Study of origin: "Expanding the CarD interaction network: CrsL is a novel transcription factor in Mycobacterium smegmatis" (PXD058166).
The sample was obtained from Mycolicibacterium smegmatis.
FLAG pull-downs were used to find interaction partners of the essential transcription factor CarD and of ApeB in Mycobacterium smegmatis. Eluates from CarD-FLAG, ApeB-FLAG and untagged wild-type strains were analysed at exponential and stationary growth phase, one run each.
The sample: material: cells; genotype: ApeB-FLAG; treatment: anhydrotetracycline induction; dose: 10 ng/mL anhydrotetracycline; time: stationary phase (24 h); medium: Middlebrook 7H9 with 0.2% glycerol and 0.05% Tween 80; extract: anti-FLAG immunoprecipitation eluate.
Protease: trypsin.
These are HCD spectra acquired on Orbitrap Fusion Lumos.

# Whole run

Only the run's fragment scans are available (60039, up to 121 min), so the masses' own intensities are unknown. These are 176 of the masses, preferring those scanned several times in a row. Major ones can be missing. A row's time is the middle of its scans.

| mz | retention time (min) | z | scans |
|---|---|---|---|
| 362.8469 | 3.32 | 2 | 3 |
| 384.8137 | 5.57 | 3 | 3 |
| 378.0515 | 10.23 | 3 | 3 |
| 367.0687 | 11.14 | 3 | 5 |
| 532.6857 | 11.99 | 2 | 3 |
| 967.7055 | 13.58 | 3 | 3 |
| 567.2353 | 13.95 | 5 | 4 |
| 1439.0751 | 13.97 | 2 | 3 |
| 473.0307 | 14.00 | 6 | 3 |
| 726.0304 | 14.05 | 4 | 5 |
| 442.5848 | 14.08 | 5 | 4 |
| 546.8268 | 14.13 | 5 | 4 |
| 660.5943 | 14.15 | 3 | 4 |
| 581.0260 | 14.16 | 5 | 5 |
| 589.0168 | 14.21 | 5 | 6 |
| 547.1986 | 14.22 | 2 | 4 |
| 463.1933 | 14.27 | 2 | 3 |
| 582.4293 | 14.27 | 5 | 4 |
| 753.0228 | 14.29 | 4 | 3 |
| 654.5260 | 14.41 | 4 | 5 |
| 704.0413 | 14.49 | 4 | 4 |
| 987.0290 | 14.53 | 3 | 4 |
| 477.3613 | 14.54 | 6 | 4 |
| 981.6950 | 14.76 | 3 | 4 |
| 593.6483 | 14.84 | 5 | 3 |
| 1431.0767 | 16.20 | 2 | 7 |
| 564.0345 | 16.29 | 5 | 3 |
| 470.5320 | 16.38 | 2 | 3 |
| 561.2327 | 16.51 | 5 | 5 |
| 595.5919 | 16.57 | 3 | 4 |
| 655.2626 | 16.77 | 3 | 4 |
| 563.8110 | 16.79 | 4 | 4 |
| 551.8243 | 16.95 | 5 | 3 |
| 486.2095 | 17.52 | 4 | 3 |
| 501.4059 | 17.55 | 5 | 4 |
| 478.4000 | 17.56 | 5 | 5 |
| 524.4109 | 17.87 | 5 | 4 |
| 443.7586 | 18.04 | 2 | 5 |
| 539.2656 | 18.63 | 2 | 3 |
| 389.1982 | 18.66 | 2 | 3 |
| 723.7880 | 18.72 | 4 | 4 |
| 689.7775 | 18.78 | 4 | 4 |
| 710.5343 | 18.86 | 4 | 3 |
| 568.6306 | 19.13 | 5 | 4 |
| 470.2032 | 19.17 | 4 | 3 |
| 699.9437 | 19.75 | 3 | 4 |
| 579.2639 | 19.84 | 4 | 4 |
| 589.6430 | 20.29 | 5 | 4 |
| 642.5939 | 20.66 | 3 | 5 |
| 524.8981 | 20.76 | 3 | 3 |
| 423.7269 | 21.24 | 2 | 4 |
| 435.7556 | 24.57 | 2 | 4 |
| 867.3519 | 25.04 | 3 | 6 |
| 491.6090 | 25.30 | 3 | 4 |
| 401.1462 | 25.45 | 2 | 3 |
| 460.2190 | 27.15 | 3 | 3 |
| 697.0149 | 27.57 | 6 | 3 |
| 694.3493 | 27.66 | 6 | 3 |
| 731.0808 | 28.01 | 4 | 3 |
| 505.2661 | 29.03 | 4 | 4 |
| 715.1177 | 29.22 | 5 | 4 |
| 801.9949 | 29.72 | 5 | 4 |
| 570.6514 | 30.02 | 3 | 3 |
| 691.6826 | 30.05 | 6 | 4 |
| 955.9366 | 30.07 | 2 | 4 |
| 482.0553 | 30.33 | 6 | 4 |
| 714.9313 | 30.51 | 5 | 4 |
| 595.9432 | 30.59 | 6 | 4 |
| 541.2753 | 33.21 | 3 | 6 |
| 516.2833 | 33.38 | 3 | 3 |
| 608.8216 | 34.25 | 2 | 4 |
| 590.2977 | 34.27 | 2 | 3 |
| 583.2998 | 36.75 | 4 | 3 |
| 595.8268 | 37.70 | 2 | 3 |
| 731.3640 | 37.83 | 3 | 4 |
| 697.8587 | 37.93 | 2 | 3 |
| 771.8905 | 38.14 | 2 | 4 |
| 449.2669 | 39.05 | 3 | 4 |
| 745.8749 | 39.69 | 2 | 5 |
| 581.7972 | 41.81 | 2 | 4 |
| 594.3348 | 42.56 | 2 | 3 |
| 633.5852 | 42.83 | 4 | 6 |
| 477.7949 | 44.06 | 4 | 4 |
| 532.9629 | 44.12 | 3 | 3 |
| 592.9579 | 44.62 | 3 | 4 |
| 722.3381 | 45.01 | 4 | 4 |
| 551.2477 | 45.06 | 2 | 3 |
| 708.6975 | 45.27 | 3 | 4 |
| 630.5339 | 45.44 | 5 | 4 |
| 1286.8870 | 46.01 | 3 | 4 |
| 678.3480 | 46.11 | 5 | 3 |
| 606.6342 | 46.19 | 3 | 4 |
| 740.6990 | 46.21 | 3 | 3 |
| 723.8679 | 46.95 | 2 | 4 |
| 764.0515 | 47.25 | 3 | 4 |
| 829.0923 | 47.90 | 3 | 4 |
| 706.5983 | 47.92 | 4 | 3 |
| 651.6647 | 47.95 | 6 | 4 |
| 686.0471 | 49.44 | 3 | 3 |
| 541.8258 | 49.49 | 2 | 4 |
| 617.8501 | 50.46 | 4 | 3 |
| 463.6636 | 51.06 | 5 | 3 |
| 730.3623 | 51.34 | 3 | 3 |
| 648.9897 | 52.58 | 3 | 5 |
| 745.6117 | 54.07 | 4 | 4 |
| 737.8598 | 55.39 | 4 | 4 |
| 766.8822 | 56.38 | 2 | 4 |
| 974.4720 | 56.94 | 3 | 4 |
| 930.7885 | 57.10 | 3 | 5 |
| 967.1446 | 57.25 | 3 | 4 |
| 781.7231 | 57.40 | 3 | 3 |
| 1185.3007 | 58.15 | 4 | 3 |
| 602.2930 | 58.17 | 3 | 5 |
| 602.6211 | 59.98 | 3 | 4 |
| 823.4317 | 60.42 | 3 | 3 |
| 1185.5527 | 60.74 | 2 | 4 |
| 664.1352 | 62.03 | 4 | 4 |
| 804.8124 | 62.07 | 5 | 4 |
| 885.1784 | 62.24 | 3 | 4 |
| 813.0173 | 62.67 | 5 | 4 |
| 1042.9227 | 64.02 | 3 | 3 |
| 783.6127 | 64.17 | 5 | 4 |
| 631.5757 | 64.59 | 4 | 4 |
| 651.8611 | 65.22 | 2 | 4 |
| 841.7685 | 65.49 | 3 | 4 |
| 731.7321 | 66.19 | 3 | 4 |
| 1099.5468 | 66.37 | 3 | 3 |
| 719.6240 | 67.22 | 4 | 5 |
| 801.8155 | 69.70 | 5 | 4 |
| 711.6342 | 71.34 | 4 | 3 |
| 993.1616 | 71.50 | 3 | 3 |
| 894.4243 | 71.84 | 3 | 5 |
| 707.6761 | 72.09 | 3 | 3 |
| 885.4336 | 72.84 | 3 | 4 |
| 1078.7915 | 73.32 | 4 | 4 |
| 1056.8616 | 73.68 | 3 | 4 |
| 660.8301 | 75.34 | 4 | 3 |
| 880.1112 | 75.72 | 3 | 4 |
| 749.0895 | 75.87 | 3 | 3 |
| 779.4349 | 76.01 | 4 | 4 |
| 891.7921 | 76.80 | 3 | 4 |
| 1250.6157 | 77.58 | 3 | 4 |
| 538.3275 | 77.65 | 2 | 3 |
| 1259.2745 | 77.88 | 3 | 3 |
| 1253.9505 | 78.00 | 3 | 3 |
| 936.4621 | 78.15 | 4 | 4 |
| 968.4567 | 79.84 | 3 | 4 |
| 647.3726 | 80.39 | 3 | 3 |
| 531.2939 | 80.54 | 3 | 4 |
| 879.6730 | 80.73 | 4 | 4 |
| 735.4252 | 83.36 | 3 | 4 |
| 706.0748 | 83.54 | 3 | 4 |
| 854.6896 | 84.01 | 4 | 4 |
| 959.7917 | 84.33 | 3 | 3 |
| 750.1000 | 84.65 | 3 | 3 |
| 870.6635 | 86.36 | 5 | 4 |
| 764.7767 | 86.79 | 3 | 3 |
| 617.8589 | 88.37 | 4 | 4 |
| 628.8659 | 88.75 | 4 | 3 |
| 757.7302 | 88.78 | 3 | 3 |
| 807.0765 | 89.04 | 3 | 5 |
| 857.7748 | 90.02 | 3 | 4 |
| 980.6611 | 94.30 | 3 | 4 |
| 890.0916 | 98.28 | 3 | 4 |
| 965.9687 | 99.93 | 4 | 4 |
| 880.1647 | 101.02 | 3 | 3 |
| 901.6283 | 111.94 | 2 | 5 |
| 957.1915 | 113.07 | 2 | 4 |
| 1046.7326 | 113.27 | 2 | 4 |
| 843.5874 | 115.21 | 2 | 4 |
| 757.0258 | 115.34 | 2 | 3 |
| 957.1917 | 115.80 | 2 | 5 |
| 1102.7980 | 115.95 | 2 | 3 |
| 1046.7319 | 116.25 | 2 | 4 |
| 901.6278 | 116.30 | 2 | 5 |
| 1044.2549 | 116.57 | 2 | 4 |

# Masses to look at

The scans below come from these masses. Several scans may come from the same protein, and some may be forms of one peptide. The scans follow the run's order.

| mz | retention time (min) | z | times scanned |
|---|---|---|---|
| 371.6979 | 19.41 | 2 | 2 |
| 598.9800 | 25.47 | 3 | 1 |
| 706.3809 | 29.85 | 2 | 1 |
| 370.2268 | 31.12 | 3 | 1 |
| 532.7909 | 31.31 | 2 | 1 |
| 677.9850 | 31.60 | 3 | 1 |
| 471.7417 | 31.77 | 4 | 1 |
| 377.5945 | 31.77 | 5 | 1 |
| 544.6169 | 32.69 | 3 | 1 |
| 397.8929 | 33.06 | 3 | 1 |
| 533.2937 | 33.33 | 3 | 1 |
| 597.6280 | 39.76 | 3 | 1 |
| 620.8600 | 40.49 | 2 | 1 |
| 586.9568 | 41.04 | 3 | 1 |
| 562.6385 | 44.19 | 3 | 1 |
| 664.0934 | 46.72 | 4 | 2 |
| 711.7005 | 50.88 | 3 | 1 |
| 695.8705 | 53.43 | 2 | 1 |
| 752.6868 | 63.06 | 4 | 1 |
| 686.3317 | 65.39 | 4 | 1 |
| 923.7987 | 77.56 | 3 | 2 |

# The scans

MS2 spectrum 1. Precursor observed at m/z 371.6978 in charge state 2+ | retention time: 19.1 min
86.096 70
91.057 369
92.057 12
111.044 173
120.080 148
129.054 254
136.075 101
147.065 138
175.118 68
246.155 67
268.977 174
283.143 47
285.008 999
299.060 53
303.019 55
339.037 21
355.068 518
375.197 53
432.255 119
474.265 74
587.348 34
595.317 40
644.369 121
Possible peptides: unknown

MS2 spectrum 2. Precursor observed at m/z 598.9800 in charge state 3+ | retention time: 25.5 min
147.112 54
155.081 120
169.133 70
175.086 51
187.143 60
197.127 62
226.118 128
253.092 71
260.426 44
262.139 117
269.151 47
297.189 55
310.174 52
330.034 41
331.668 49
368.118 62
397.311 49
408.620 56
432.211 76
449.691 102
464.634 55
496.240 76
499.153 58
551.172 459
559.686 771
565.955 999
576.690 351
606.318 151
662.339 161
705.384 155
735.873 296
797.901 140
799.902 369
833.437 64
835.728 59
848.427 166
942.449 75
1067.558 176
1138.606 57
Possible peptides:
#1 VPGAFGQAPHQVSASVSR, firm
Protein: Lipoprotein LpqB (lpqB, A0QTK4)
Peaks accounted for: y6 at 606.318, y7 at 705.384, y8 at 833.437, y10 at 1067.558, y13²⁺ at 662.339, y14²⁺ at 735.873, y16²⁺ at 799.902, y17²⁺ at 848.427, y17³⁺ at 565.955, b2 at 197.127, a2 at 169.133, internal PGA at 226.118

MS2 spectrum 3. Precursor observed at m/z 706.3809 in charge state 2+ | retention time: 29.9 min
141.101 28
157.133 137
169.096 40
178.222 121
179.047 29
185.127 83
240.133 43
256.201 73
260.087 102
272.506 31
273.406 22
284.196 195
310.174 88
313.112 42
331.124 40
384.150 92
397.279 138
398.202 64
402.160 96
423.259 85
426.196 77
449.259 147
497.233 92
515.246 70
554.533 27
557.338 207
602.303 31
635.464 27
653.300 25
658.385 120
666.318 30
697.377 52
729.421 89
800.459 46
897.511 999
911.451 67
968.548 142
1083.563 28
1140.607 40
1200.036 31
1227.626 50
Possible peptides:
#1 ALSGDAPAATPLTAR, firm
Protein: Transcriptional regulator, LuxR family protein (MSMEG_5651, A0R3Z6)
Peaks accounted for: y5 at 557.338, y6 at 658.385, y7 at 729.421, y8 at 800.459, y9 at 897.511, y9²⁺ at 449.259, y10 at 968.548, y13 at 1227.626, b2 at 185.127, b6 at 515.246, b5-H2O at 426.196, b6-H2O at 497.233, a2 at 157.133, precursor-H2O²⁺ at 697.377, internal AP-CO at 141.101, internal AP at 169.096, internal APA at 240.133, internal SGD at 260.087, internal SGDA at 331.124

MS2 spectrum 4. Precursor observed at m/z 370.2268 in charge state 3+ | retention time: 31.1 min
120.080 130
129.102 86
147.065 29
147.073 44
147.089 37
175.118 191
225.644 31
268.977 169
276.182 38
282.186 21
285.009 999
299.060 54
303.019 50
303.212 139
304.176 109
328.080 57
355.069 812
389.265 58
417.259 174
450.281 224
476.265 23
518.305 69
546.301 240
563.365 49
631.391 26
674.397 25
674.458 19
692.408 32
Possible peptides:
#1 RFLELFKR, firm
Protein: F420-dependent glucose-6-phosphate dehydrogenase (fgd, A0QQJ4)
Peaks accounted for: y1 at 175.118, y2 at 303.212, y3 at 450.281, y3²⁺ at 225.644, y4 at 563.365, y4²⁺ at 282.186, y5 at 692.408, b2 at 304.176, b3 at 417.259, b4 at 546.301, y5-H2O at 674.397, a2 at 276.182, a3 at 389.265, a4 at 518.305, F immonium at 120.080

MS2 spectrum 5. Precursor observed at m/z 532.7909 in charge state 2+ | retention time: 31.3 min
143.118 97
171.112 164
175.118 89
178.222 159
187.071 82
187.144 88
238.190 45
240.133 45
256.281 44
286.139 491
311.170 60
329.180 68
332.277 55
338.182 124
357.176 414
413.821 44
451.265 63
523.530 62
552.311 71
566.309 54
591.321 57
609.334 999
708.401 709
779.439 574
Possible peptides:
#1 ADVAVGTLYR, firm
Protein: HTH-type transcriptional repressor KstR (kstR, A0R528)
Peaks accounted for: y1 at 175.118, y2 at 338.182, y3 at 451.265, y4 at 552.311, y5 at 609.334, y6 at 708.401, y7 at 779.439, b2 at 187.071, b3 at 286.139, b4 at 357.176, y5-H2O at 591.321, a4 at 329.180, internal VA-CO at 143.118, internal VA at 171.112

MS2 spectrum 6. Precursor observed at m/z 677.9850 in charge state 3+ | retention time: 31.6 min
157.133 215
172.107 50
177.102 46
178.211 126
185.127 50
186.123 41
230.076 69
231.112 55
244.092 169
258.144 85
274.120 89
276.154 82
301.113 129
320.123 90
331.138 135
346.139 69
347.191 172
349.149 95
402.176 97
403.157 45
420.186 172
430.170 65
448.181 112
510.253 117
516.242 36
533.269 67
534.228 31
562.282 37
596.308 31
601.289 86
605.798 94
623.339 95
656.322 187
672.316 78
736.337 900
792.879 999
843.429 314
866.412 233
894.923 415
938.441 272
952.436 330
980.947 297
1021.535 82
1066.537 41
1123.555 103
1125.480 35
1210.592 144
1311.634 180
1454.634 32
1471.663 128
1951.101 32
Possible peptides:
#1 AGDGFIC(+57.02)TSGKGEELYAEK, firm
Protein: F420-dependent glucose-6-phosphate dehydrogenase (fgd, A0QQJ4)
Peaks accounted for: y2 at 276.154, y3 at 347.191, y4 at 510.253, y5 at 623.339, y8 at 938.441, y9 at 1066.537, y10 at 1123.555, y10²⁺ at 562.282, y11 at 1210.592, y11²⁺ at 605.798, y12 at 1311.634, y12²⁺ at 656.322, y13 at 1471.663, y13²⁺ at 736.337, y14²⁺ at 792.879, y15²⁺ at 866.412, y16²⁺ at 894.923, y17²⁺ at 952.436, y18²⁺ at 980.947, b3 at 244.092, b4 at 301.113, b5 at 448.181, y2-H2O at 258.144, y13-NH3 at 1454.634, b5-H2O at 430.170, a5 at 420.186, internal GK at 186.123, internal GDG at 230.076, internal IC(+57.02) at 274.120, internal DGF at 320.123

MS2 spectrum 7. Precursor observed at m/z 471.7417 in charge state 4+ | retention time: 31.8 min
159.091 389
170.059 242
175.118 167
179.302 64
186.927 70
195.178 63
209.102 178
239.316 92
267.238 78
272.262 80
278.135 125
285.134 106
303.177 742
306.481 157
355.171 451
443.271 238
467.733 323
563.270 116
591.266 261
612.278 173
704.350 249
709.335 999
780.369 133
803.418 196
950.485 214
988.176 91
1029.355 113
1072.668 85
Possible peptides:
#1 WGLNHLVFHAPGHDQR, good
Protein: F420-dependent glucose-6-phosphate dehydrogenase (fgd, A0QQJ4)
Peaks accounted for: y1 at 175.118, y2 at 303.177, y4²⁺ at 278.135, y5 at 612.278, y6 at 709.335, y6²⁺ at 355.171, y7 at 780.369, y8³⁺ at 306.481, b5-NH3 at 591.266, b6-NH3 at 704.350, b7-NH3 at 803.418, b8-NH3 at 950.485, internal HA at 209.102, internal FH at 285.134, W immonium at 159.091

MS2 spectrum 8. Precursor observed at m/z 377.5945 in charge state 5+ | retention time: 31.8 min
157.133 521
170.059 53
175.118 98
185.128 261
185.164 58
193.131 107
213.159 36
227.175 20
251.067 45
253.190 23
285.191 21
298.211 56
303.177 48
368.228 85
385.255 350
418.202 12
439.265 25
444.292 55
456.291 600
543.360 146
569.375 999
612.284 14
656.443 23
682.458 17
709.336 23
The same neutral mass as scan 7, at another charge and at about the same time. Recurring here: scan 7's y1, y2, y5 and y6.
Possible peptides:
#1 WGLNHLVFHAPGHDQR, good
Protein: F420-dependent glucose-6-phosphate dehydrogenase (fgd, A0QQJ4)
Peaks accounted for: y1 at 175.118, y2 at 303.177, y3 at 418.202, y5 at 612.284, y6 at 709.336

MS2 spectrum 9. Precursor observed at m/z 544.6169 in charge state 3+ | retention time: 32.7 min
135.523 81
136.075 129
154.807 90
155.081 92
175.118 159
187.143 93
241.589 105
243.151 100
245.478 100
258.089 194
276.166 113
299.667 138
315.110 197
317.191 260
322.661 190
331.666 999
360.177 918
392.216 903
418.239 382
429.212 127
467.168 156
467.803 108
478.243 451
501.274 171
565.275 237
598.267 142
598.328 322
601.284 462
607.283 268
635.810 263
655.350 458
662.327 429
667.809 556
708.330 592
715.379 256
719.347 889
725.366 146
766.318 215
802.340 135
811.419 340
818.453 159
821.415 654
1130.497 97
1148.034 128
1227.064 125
Possible peptides:
#1 AMQRNPLLTEAMTR, firm
Protein: HTH-type transcriptional repressor KstR (kstR, A0R528)
Peaks accounted for: y1 at 175.118, y2 at 276.166, y4 at 478.243, y5 at 607.283, y6 at 708.330, y7 at 821.415, y12²⁺ at 715.379, b5 at 601.284, b7 at 811.419
Likely interfering peptide: ADLPC(+57.02)GSTIGPM(+15.99)TAAR/3 at m/z 545.26, with y3 at 317.191, y4 at 418.239, y5 at 565.275, y6 at 662.327, y7 at 719.347, b8 at 802.340

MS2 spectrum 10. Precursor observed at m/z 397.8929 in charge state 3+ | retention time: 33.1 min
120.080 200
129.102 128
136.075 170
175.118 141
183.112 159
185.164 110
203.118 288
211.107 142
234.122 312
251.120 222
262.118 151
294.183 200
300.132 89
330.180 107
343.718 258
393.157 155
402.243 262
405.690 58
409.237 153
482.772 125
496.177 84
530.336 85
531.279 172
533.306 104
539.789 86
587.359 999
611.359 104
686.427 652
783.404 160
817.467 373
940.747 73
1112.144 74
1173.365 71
Possible peptides:
#1 LNFMVGKLNR, firm
Protein: HTH-type transcriptional repressor KstR (kstR, A0R528)
Peaks accounted for: y1 at 175.118, y3 at 402.243, y4 at 530.336, y5 at 587.359, y5²⁺ at 294.183, y6 at 686.427, y6²⁺ at 343.718, y7 at 817.467, y7²⁺ at 409.237, y8²⁺ at 482.772, y9²⁺ at 539.789, y9-NH3²⁺ at 531.279, b2-NH3 at 211.107, internal NF-CO at 234.122, internal NF at 262.118, internal NFM at 393.157, F immonium at 120.080

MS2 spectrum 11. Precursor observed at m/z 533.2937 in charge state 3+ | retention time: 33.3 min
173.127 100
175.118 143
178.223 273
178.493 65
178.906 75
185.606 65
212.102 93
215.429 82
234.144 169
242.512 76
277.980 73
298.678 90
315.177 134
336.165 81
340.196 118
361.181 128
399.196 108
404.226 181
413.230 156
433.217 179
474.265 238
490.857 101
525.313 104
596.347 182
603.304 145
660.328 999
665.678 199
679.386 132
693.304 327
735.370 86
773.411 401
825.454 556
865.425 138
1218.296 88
Possible peptides:
#1 ASRPLATQLGELADR, firm
Protein: Transcriptional regulator, LuxR family protein (MSMEG_5651, A0R3Z6)
Peaks accounted for: y1 at 175.118, y3 at 361.181, y4 at 474.265, y5 at 603.304, y6 at 660.328, y7 at 773.411, b3 at 315.177, b5 at 525.313, b6 at 596.347, b6²⁺ at 298.678, b8 at 825.454, b8²⁺ at 413.230, b7-H2O at 679.386, b7-H2O²⁺ at 340.196, b8-H2O²⁺ at 404.226

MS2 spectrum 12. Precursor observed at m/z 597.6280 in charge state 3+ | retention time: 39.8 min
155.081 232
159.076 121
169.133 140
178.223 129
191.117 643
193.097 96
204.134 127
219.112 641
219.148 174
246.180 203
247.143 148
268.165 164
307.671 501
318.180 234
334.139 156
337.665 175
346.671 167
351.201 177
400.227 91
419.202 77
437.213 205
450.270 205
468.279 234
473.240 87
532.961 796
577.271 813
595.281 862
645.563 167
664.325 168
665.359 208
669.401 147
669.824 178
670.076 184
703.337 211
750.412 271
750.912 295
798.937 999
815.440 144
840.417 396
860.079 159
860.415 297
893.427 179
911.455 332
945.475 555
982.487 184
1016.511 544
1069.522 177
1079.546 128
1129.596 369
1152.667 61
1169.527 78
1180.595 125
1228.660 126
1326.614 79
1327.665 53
Possible peptides:
#1 AFVFADASAAGEVDHVGK, firm
Protein: HTH-type transcriptional repressor KstR (kstR, A0R528)
Peaks accounted for: y2 at 204.134, y8 at 840.417, y9 at 911.455, y10 at 982.487, y11 at 1069.522, y14 at 1326.614, y17²⁺ at 860.415, b2 at 219.112, b3 at 318.180, a2 at 191.117, internal FAD at 334.139
Likely interfering peptide: EHAVASPVPGLTVIAGGKYTTYR/4 at m/z 597.57, with b4 at 437.213, b6 at 595.281, y5 at 703.337, b10 at 945.475, y9 at 1016.511, y10 at 1129.596, y11 at 1228.660

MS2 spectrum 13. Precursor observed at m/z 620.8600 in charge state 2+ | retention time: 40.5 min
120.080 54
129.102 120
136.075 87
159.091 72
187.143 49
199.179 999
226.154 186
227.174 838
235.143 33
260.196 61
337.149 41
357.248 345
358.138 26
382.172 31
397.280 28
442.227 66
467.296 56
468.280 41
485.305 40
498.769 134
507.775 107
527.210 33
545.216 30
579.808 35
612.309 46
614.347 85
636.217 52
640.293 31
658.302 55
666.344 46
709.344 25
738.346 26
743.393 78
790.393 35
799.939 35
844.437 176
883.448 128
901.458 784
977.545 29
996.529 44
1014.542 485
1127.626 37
Possible peptides:
#1 LLIGTEEQPKI, firm
Protein: HTH-type transcriptional repressor KstR (kstR, A0R528)
Peaks accounted for: y2 at 260.196, y3 at 357.248, y4 at 485.305, y5 at 614.347, y6 at 743.393, y7 at 844.437, y8 at 901.458, y9 at 1014.542, y9²⁺ at 507.775, y10 at 1127.626, b2 at 227.174, b4 at 397.280, y4-H2O at 467.296, y4-NH3 at 468.280, y8-H2O at 883.448, y8-H2O²⁺ at 442.227, y9-H2O at 996.529, y9-H2O²⁺ at 498.769, a2 at 199.179, internal PK at 226.154

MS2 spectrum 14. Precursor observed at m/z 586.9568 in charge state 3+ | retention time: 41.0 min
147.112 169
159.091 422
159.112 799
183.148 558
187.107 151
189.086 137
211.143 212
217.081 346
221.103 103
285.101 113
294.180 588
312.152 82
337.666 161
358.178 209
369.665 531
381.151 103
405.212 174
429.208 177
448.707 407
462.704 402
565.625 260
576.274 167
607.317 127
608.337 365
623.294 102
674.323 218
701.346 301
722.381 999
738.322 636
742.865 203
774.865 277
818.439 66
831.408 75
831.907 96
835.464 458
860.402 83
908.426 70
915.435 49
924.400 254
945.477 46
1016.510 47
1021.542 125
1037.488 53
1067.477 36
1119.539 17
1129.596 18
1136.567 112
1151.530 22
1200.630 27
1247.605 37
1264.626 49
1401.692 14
Possible peptides:
#1 TYLSGSEADYQAAVRK, speculative
Protein: Coa-transferase (Alpha subunit) (MSMEI_5841, I7GFY8), if the peptide is right
Peaks accounted for: y1 at 147.112, y7 at 835.464, y9 at 1021.542, b7 at 738.322, b9 at 924.400, y7-NH3 at 818.439
Likely interfering peptide: EHAVAVPAPGLVAIAGGKYTTYR/4 at m/z 586.07, with b6 at 607.317, y8 at 945.477, y9 at 1016.510, y10 at 1129.596, y11 at 1200.630

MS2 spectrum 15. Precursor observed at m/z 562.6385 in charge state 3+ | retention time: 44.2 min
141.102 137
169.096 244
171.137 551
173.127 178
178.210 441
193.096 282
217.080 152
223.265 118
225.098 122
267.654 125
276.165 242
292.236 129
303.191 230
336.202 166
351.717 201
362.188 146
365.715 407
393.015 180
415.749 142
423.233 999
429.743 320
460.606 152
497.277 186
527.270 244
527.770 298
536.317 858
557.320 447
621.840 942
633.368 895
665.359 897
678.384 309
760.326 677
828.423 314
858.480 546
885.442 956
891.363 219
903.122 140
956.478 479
Possible peptides:
#1 VVHSPLPAGYELFTR, firm
Protein: Uncharacterized protein (MSMEI_2642, I7FC48)
Peaks accounted for: y2 at 276.165, y4 at 536.317, y5 at 665.359, y6 at 828.423, y7 at 885.442, y8 at 956.478, y9²⁺ at 527.270, b3 at 336.202, b4 at 423.233, b6 at 633.368, b7²⁺ at 365.715, b9 at 858.480, b9²⁺ at 429.743, internal PA-CO at 141.102, internal PA at 169.096, internal HS at 225.098, y9²⁺+i at 527.770

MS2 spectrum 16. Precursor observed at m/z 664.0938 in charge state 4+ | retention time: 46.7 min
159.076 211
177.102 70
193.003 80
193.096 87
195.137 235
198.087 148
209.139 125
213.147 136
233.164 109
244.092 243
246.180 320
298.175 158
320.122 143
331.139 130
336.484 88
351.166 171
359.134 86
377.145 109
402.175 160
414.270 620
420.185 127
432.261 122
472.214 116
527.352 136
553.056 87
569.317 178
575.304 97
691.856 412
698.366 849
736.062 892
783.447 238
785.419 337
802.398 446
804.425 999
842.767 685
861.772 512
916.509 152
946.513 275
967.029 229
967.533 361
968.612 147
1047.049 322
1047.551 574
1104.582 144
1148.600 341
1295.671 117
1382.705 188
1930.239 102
Against scan 6, this peptide measures about 621.41 Da heavier. Shared peaks include that scan's b3. Shifted by that mass, divided by the ion's charge: scan 6's y3 to 968.612 (y9 here), y11²⁺ to 916.509 (y17²⁺ here), y12²⁺ to 967.029 (y18²⁺ here), y13²⁺ to 1047.049 (y19²⁺ here).
Possible peptides:
#1 AGDGFIC(+57.02)TSGKGEELYAEKLIPAVK, good
Protein: F420-dependent glucose-6-phosphate dehydrogenase (fgd, A0QQJ4)
Peaks accounted for: y2 at 246.180, y4 at 414.270, y5 at 527.352, y9 at 968.612, y17²⁺ at 916.509, y18²⁺ at 967.029, y19²⁺ at 1047.049, y19³⁺ at 698.366, y20³⁺ at 736.062, b3 at 244.092, internal DGF at 320.122, internal GDGF at 377.145, y18²⁺+i at 967.533, y19²⁺+i at 1047.551

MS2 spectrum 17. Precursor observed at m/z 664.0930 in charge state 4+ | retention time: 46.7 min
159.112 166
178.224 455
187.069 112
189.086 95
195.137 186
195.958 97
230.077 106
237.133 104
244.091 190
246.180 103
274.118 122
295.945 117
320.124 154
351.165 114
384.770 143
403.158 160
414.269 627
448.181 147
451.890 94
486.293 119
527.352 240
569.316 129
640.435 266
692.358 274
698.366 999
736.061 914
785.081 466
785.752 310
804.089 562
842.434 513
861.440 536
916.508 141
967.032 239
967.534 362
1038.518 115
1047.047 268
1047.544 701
The same precursor as scan 16 and at about the same time. The peaks in common include scan 16's y2, y4, y5, y17²⁺, y18²⁺, y19²⁺, y19³⁺ and y20³⁺.
Possible peptides:
#1 AGDGFIC(+57.02)TSGKGEELYAEKLIPAVK, firm
Protein: F420-dependent glucose-6-phosphate dehydrogenase (fgd, A0QQJ4)
Peaks accounted for: y2 at 246.180, y3²⁺ at 159.112, y4 at 414.269, y5 at 527.352, y6 at 640.435, y7²⁺ at 384.770, y17²⁺ at 916.508, y18²⁺ at 967.032, y19²⁺ at 1047.047, y19³⁺ at 698.366, y20³⁺ at 736.061, y21³⁺ at 785.081, y22³⁺ at 804.089, y23³⁺ at 842.434, y24³⁺ at 861.440, b3 at 244.091, b5 at 448.181, internal GE at 187.069, internal TS at 189.086, internal GDG at 230.077, internal IC(+57.02) at 274.118, internal DGF at 320.124, y18²⁺+i at 967.534

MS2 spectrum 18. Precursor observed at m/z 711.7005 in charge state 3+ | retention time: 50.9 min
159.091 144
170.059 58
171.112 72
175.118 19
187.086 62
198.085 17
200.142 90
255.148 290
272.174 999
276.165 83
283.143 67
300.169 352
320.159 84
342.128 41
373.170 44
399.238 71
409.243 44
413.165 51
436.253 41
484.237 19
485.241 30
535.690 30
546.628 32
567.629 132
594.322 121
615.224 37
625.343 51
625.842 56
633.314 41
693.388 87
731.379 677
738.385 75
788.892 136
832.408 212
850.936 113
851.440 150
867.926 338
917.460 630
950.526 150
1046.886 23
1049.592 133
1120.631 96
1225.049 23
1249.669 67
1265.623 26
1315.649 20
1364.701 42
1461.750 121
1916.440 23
Possible peptides:
#1 WIVASDPDEAVEKVGQYVK, firm
Protein: F420-dependent glucose-6-phosphate dehydrogenase (fgd, A0QQJ4)
Peaks accounted for: y3 at 409.243, y5 at 594.322, y6 at 693.388, y8 at 950.526, y9 at 1049.592, y10 at 1120.631, y11 at 1249.669, y11²⁺ at 625.343, y12 at 1364.701, y13 at 1461.750, y13²⁺ at 731.379, y14²⁺ at 788.892, y15²⁺ at 832.408, y16²⁺ at 867.926, y17²⁺ at 917.460, b2 at 300.169, b3 at 399.238, a2 at 272.174, internal VA at 171.112, internal PDE at 342.128, internal VASD at 373.170, internal PDEA at 413.165, W immonium at 159.091, y11²⁺+i at 625.842

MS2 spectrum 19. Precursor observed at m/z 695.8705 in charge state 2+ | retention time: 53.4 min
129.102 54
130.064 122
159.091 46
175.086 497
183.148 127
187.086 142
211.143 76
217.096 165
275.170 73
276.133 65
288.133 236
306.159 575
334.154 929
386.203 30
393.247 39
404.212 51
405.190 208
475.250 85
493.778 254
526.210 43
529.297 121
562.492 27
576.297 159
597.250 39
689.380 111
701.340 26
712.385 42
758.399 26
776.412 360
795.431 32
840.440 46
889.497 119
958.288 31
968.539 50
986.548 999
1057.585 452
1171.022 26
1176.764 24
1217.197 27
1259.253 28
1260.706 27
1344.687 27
Possible peptides:
#1 FWAPLSLTAEQK, firm
Protein: F420-dependent glucose-6-phosphate dehydrogenase (fgd, A0QQJ4)
Peaks accounted for: y2 at 275.170, y3 at 404.212, y4 at 475.250, y5 at 576.297, y6 at 689.380, y7 at 776.412, y8 at 889.497, y9 at 986.548, y9²⁺ at 493.778, y10 at 1057.585, y10²⁺ at 529.297, b2 at 334.154, b3 at 405.190, y1-H2O at 129.102, y3-H2O at 386.203, y7-H2O at 758.399, y9-H2O at 968.539, a2 at 306.159, internal PL-CO at 183.148, internal PL at 211.143, W immonium at 159.091

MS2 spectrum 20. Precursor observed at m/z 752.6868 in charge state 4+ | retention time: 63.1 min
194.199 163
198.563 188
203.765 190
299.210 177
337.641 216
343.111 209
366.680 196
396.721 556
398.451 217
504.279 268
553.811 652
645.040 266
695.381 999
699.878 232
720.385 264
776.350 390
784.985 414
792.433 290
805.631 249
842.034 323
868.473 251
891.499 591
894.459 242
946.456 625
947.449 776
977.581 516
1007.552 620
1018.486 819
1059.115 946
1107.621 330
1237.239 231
Possible peptides:
#1 RPLVNDPVYGSQLVTQLVNKVLLEGKK, tentative
Protein: Small ribosomal subunit protein uS7 (rpsG, A0QS97), if the peptide is right
Peaks accounted for: y14²⁺ at 784.985, y18²⁺ at 977.581, y19²⁺ at 1059.115, b6 at 695.381, b7 at 792.433, b7²⁺ at 396.721, b8 at 891.499, b13²⁺ at 720.385

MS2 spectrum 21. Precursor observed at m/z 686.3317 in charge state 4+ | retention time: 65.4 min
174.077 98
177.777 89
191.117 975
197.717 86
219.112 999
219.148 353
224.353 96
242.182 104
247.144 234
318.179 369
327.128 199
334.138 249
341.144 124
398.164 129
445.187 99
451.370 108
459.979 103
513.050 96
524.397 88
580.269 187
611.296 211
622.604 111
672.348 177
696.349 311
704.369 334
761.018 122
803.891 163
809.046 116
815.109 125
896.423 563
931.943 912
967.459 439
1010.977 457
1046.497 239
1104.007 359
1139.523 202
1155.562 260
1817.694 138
Against scan 12, this peptide measures about 951.44 Da heavier. The peaks in common include scan 12's b2 and b3. Shifted by that mass: scan 12's y2 to 1155.562 (y10 here).
Possible peptides:
#1 AFVFADASAAGEVDHVGKLMDSMFAR, good
Protein: HTH-type transcriptional repressor KstR (kstR, A0R528)
Peaks accounted for: y5 at 611.296, y10 at 1155.562, y12²⁺ at 696.349, y16²⁺ at 896.423, y17²⁺ at 931.943, y18²⁺ at 967.459, y19²⁺ at 1010.977, y20²⁺ at 1046.497, y21²⁺ at 1104.007, y22²⁺ at 1139.523, y23³⁺ at 809.046, b2 at 219.112, b3 at 318.179, a2 at 191.117, internal FV-CO at 219.148, internal FV at 247.144, internal FAD at 334.138

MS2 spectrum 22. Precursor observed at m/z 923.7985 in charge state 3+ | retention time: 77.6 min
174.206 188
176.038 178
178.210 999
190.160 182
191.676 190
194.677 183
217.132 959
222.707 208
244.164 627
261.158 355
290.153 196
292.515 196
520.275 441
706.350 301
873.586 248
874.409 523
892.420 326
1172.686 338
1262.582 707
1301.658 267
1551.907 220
Possible peptides:
#1 IFLGVGTGEALNEIATGYAGEWPEFK, tentative
Protein: F420-dependent glucose-6-phosphate dehydrogenase (fgd, A0QQJ4), if the peptide is right
Peaks accounted for: y4 at 520.275, y5 at 706.350, y7 at 892.420, b2 at 261.158, b13 at 1301.658, y7-H2O at 874.409

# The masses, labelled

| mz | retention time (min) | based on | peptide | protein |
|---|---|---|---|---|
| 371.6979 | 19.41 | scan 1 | unknown | - |
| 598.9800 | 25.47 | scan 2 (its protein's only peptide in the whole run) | VPGAFGQAPHQVSASVSR | lpqB (rests on one peptide) |
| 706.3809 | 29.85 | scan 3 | ALSGDAPAATPLTAR | Transcriptional regulator, LuxR family protein (A0R3Z6) |
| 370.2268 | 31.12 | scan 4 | RFLELFKR | fgd |
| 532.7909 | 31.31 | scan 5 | ADVAVGTLYR | kstR |
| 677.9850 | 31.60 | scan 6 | AGDGFIC(+57.02)TSGKGEELYAEK | fgd |
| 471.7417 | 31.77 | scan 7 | WGLNHLVFHAPGHDQR | fgd |
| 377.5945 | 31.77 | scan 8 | WGLNHLVFHAPGHDQR | fgd |
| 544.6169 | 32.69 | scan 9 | AMQRNPLLTEAMTR | kstR |
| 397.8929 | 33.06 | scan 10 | LNFMVGKLNR | kstR |
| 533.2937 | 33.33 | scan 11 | ASRPLATQLGELADR | Transcriptional regulator, LuxR family protein (A0R3Z6) |
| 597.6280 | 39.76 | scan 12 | AFVFADASAAGEVDHVGK | kstR |
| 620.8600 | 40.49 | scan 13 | LLIGTEEQPKI | kstR |
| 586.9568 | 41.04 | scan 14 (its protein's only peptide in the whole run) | TYLSGSEADYQAAVRK (only a guess) | Coa-transferase (Alpha subunit) (I7GFY8), if the peptide is right (rests on one peptide) |
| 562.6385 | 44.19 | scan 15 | VVHSPLPAGYELFTR | Uncharacterized protein (I7FC48) |
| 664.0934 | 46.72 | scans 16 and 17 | AGDGFIC(+57.02)TSGKGEELYAEKLIPAVK | fgd |
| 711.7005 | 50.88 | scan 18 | WIVASDPDEAVEKVGQYVK | fgd |
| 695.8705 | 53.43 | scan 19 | FWAPLSLTAEQK | fgd |
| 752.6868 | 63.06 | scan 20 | RPLVNDPVYGSQLVTQLVNKVLLEGKK (uncertain) | rpsG, if the peptide is right |
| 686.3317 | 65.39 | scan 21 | AFVFADASAAGEVDHVGKLMDSMFAR | kstR |
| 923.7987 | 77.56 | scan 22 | IFLGVGTGEALNEIATGYAGEWPEFK (uncertain) | fgd, if the peptide is right |

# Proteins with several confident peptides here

- Scans 3 and 11: 2 peptides of Transcriptional regulator, LuxR family protein (MSMEG_5651, A0R3Z6). These scans cover residues 190-204 and 208-222 of its 280 residues.
- Scans 4, 6, 7, 8, 16, 17, 18 and 19: 6 peptides of F420-dependent glucose-6-phosphate dehydrogenase (fgd, A0QQJ4). These scans cover residues 188-212, 248-259 and 284-326 of its 336 residues. Scan 22 may belong here too.
- Scans 5, 9, 10, 12, 13 and 21: 6 peptides of HTH-type transcriptional repressor KstR (kstR, A0R528). These scans cover residues 49-58, 96-145 and 194-204 of its 204 residues.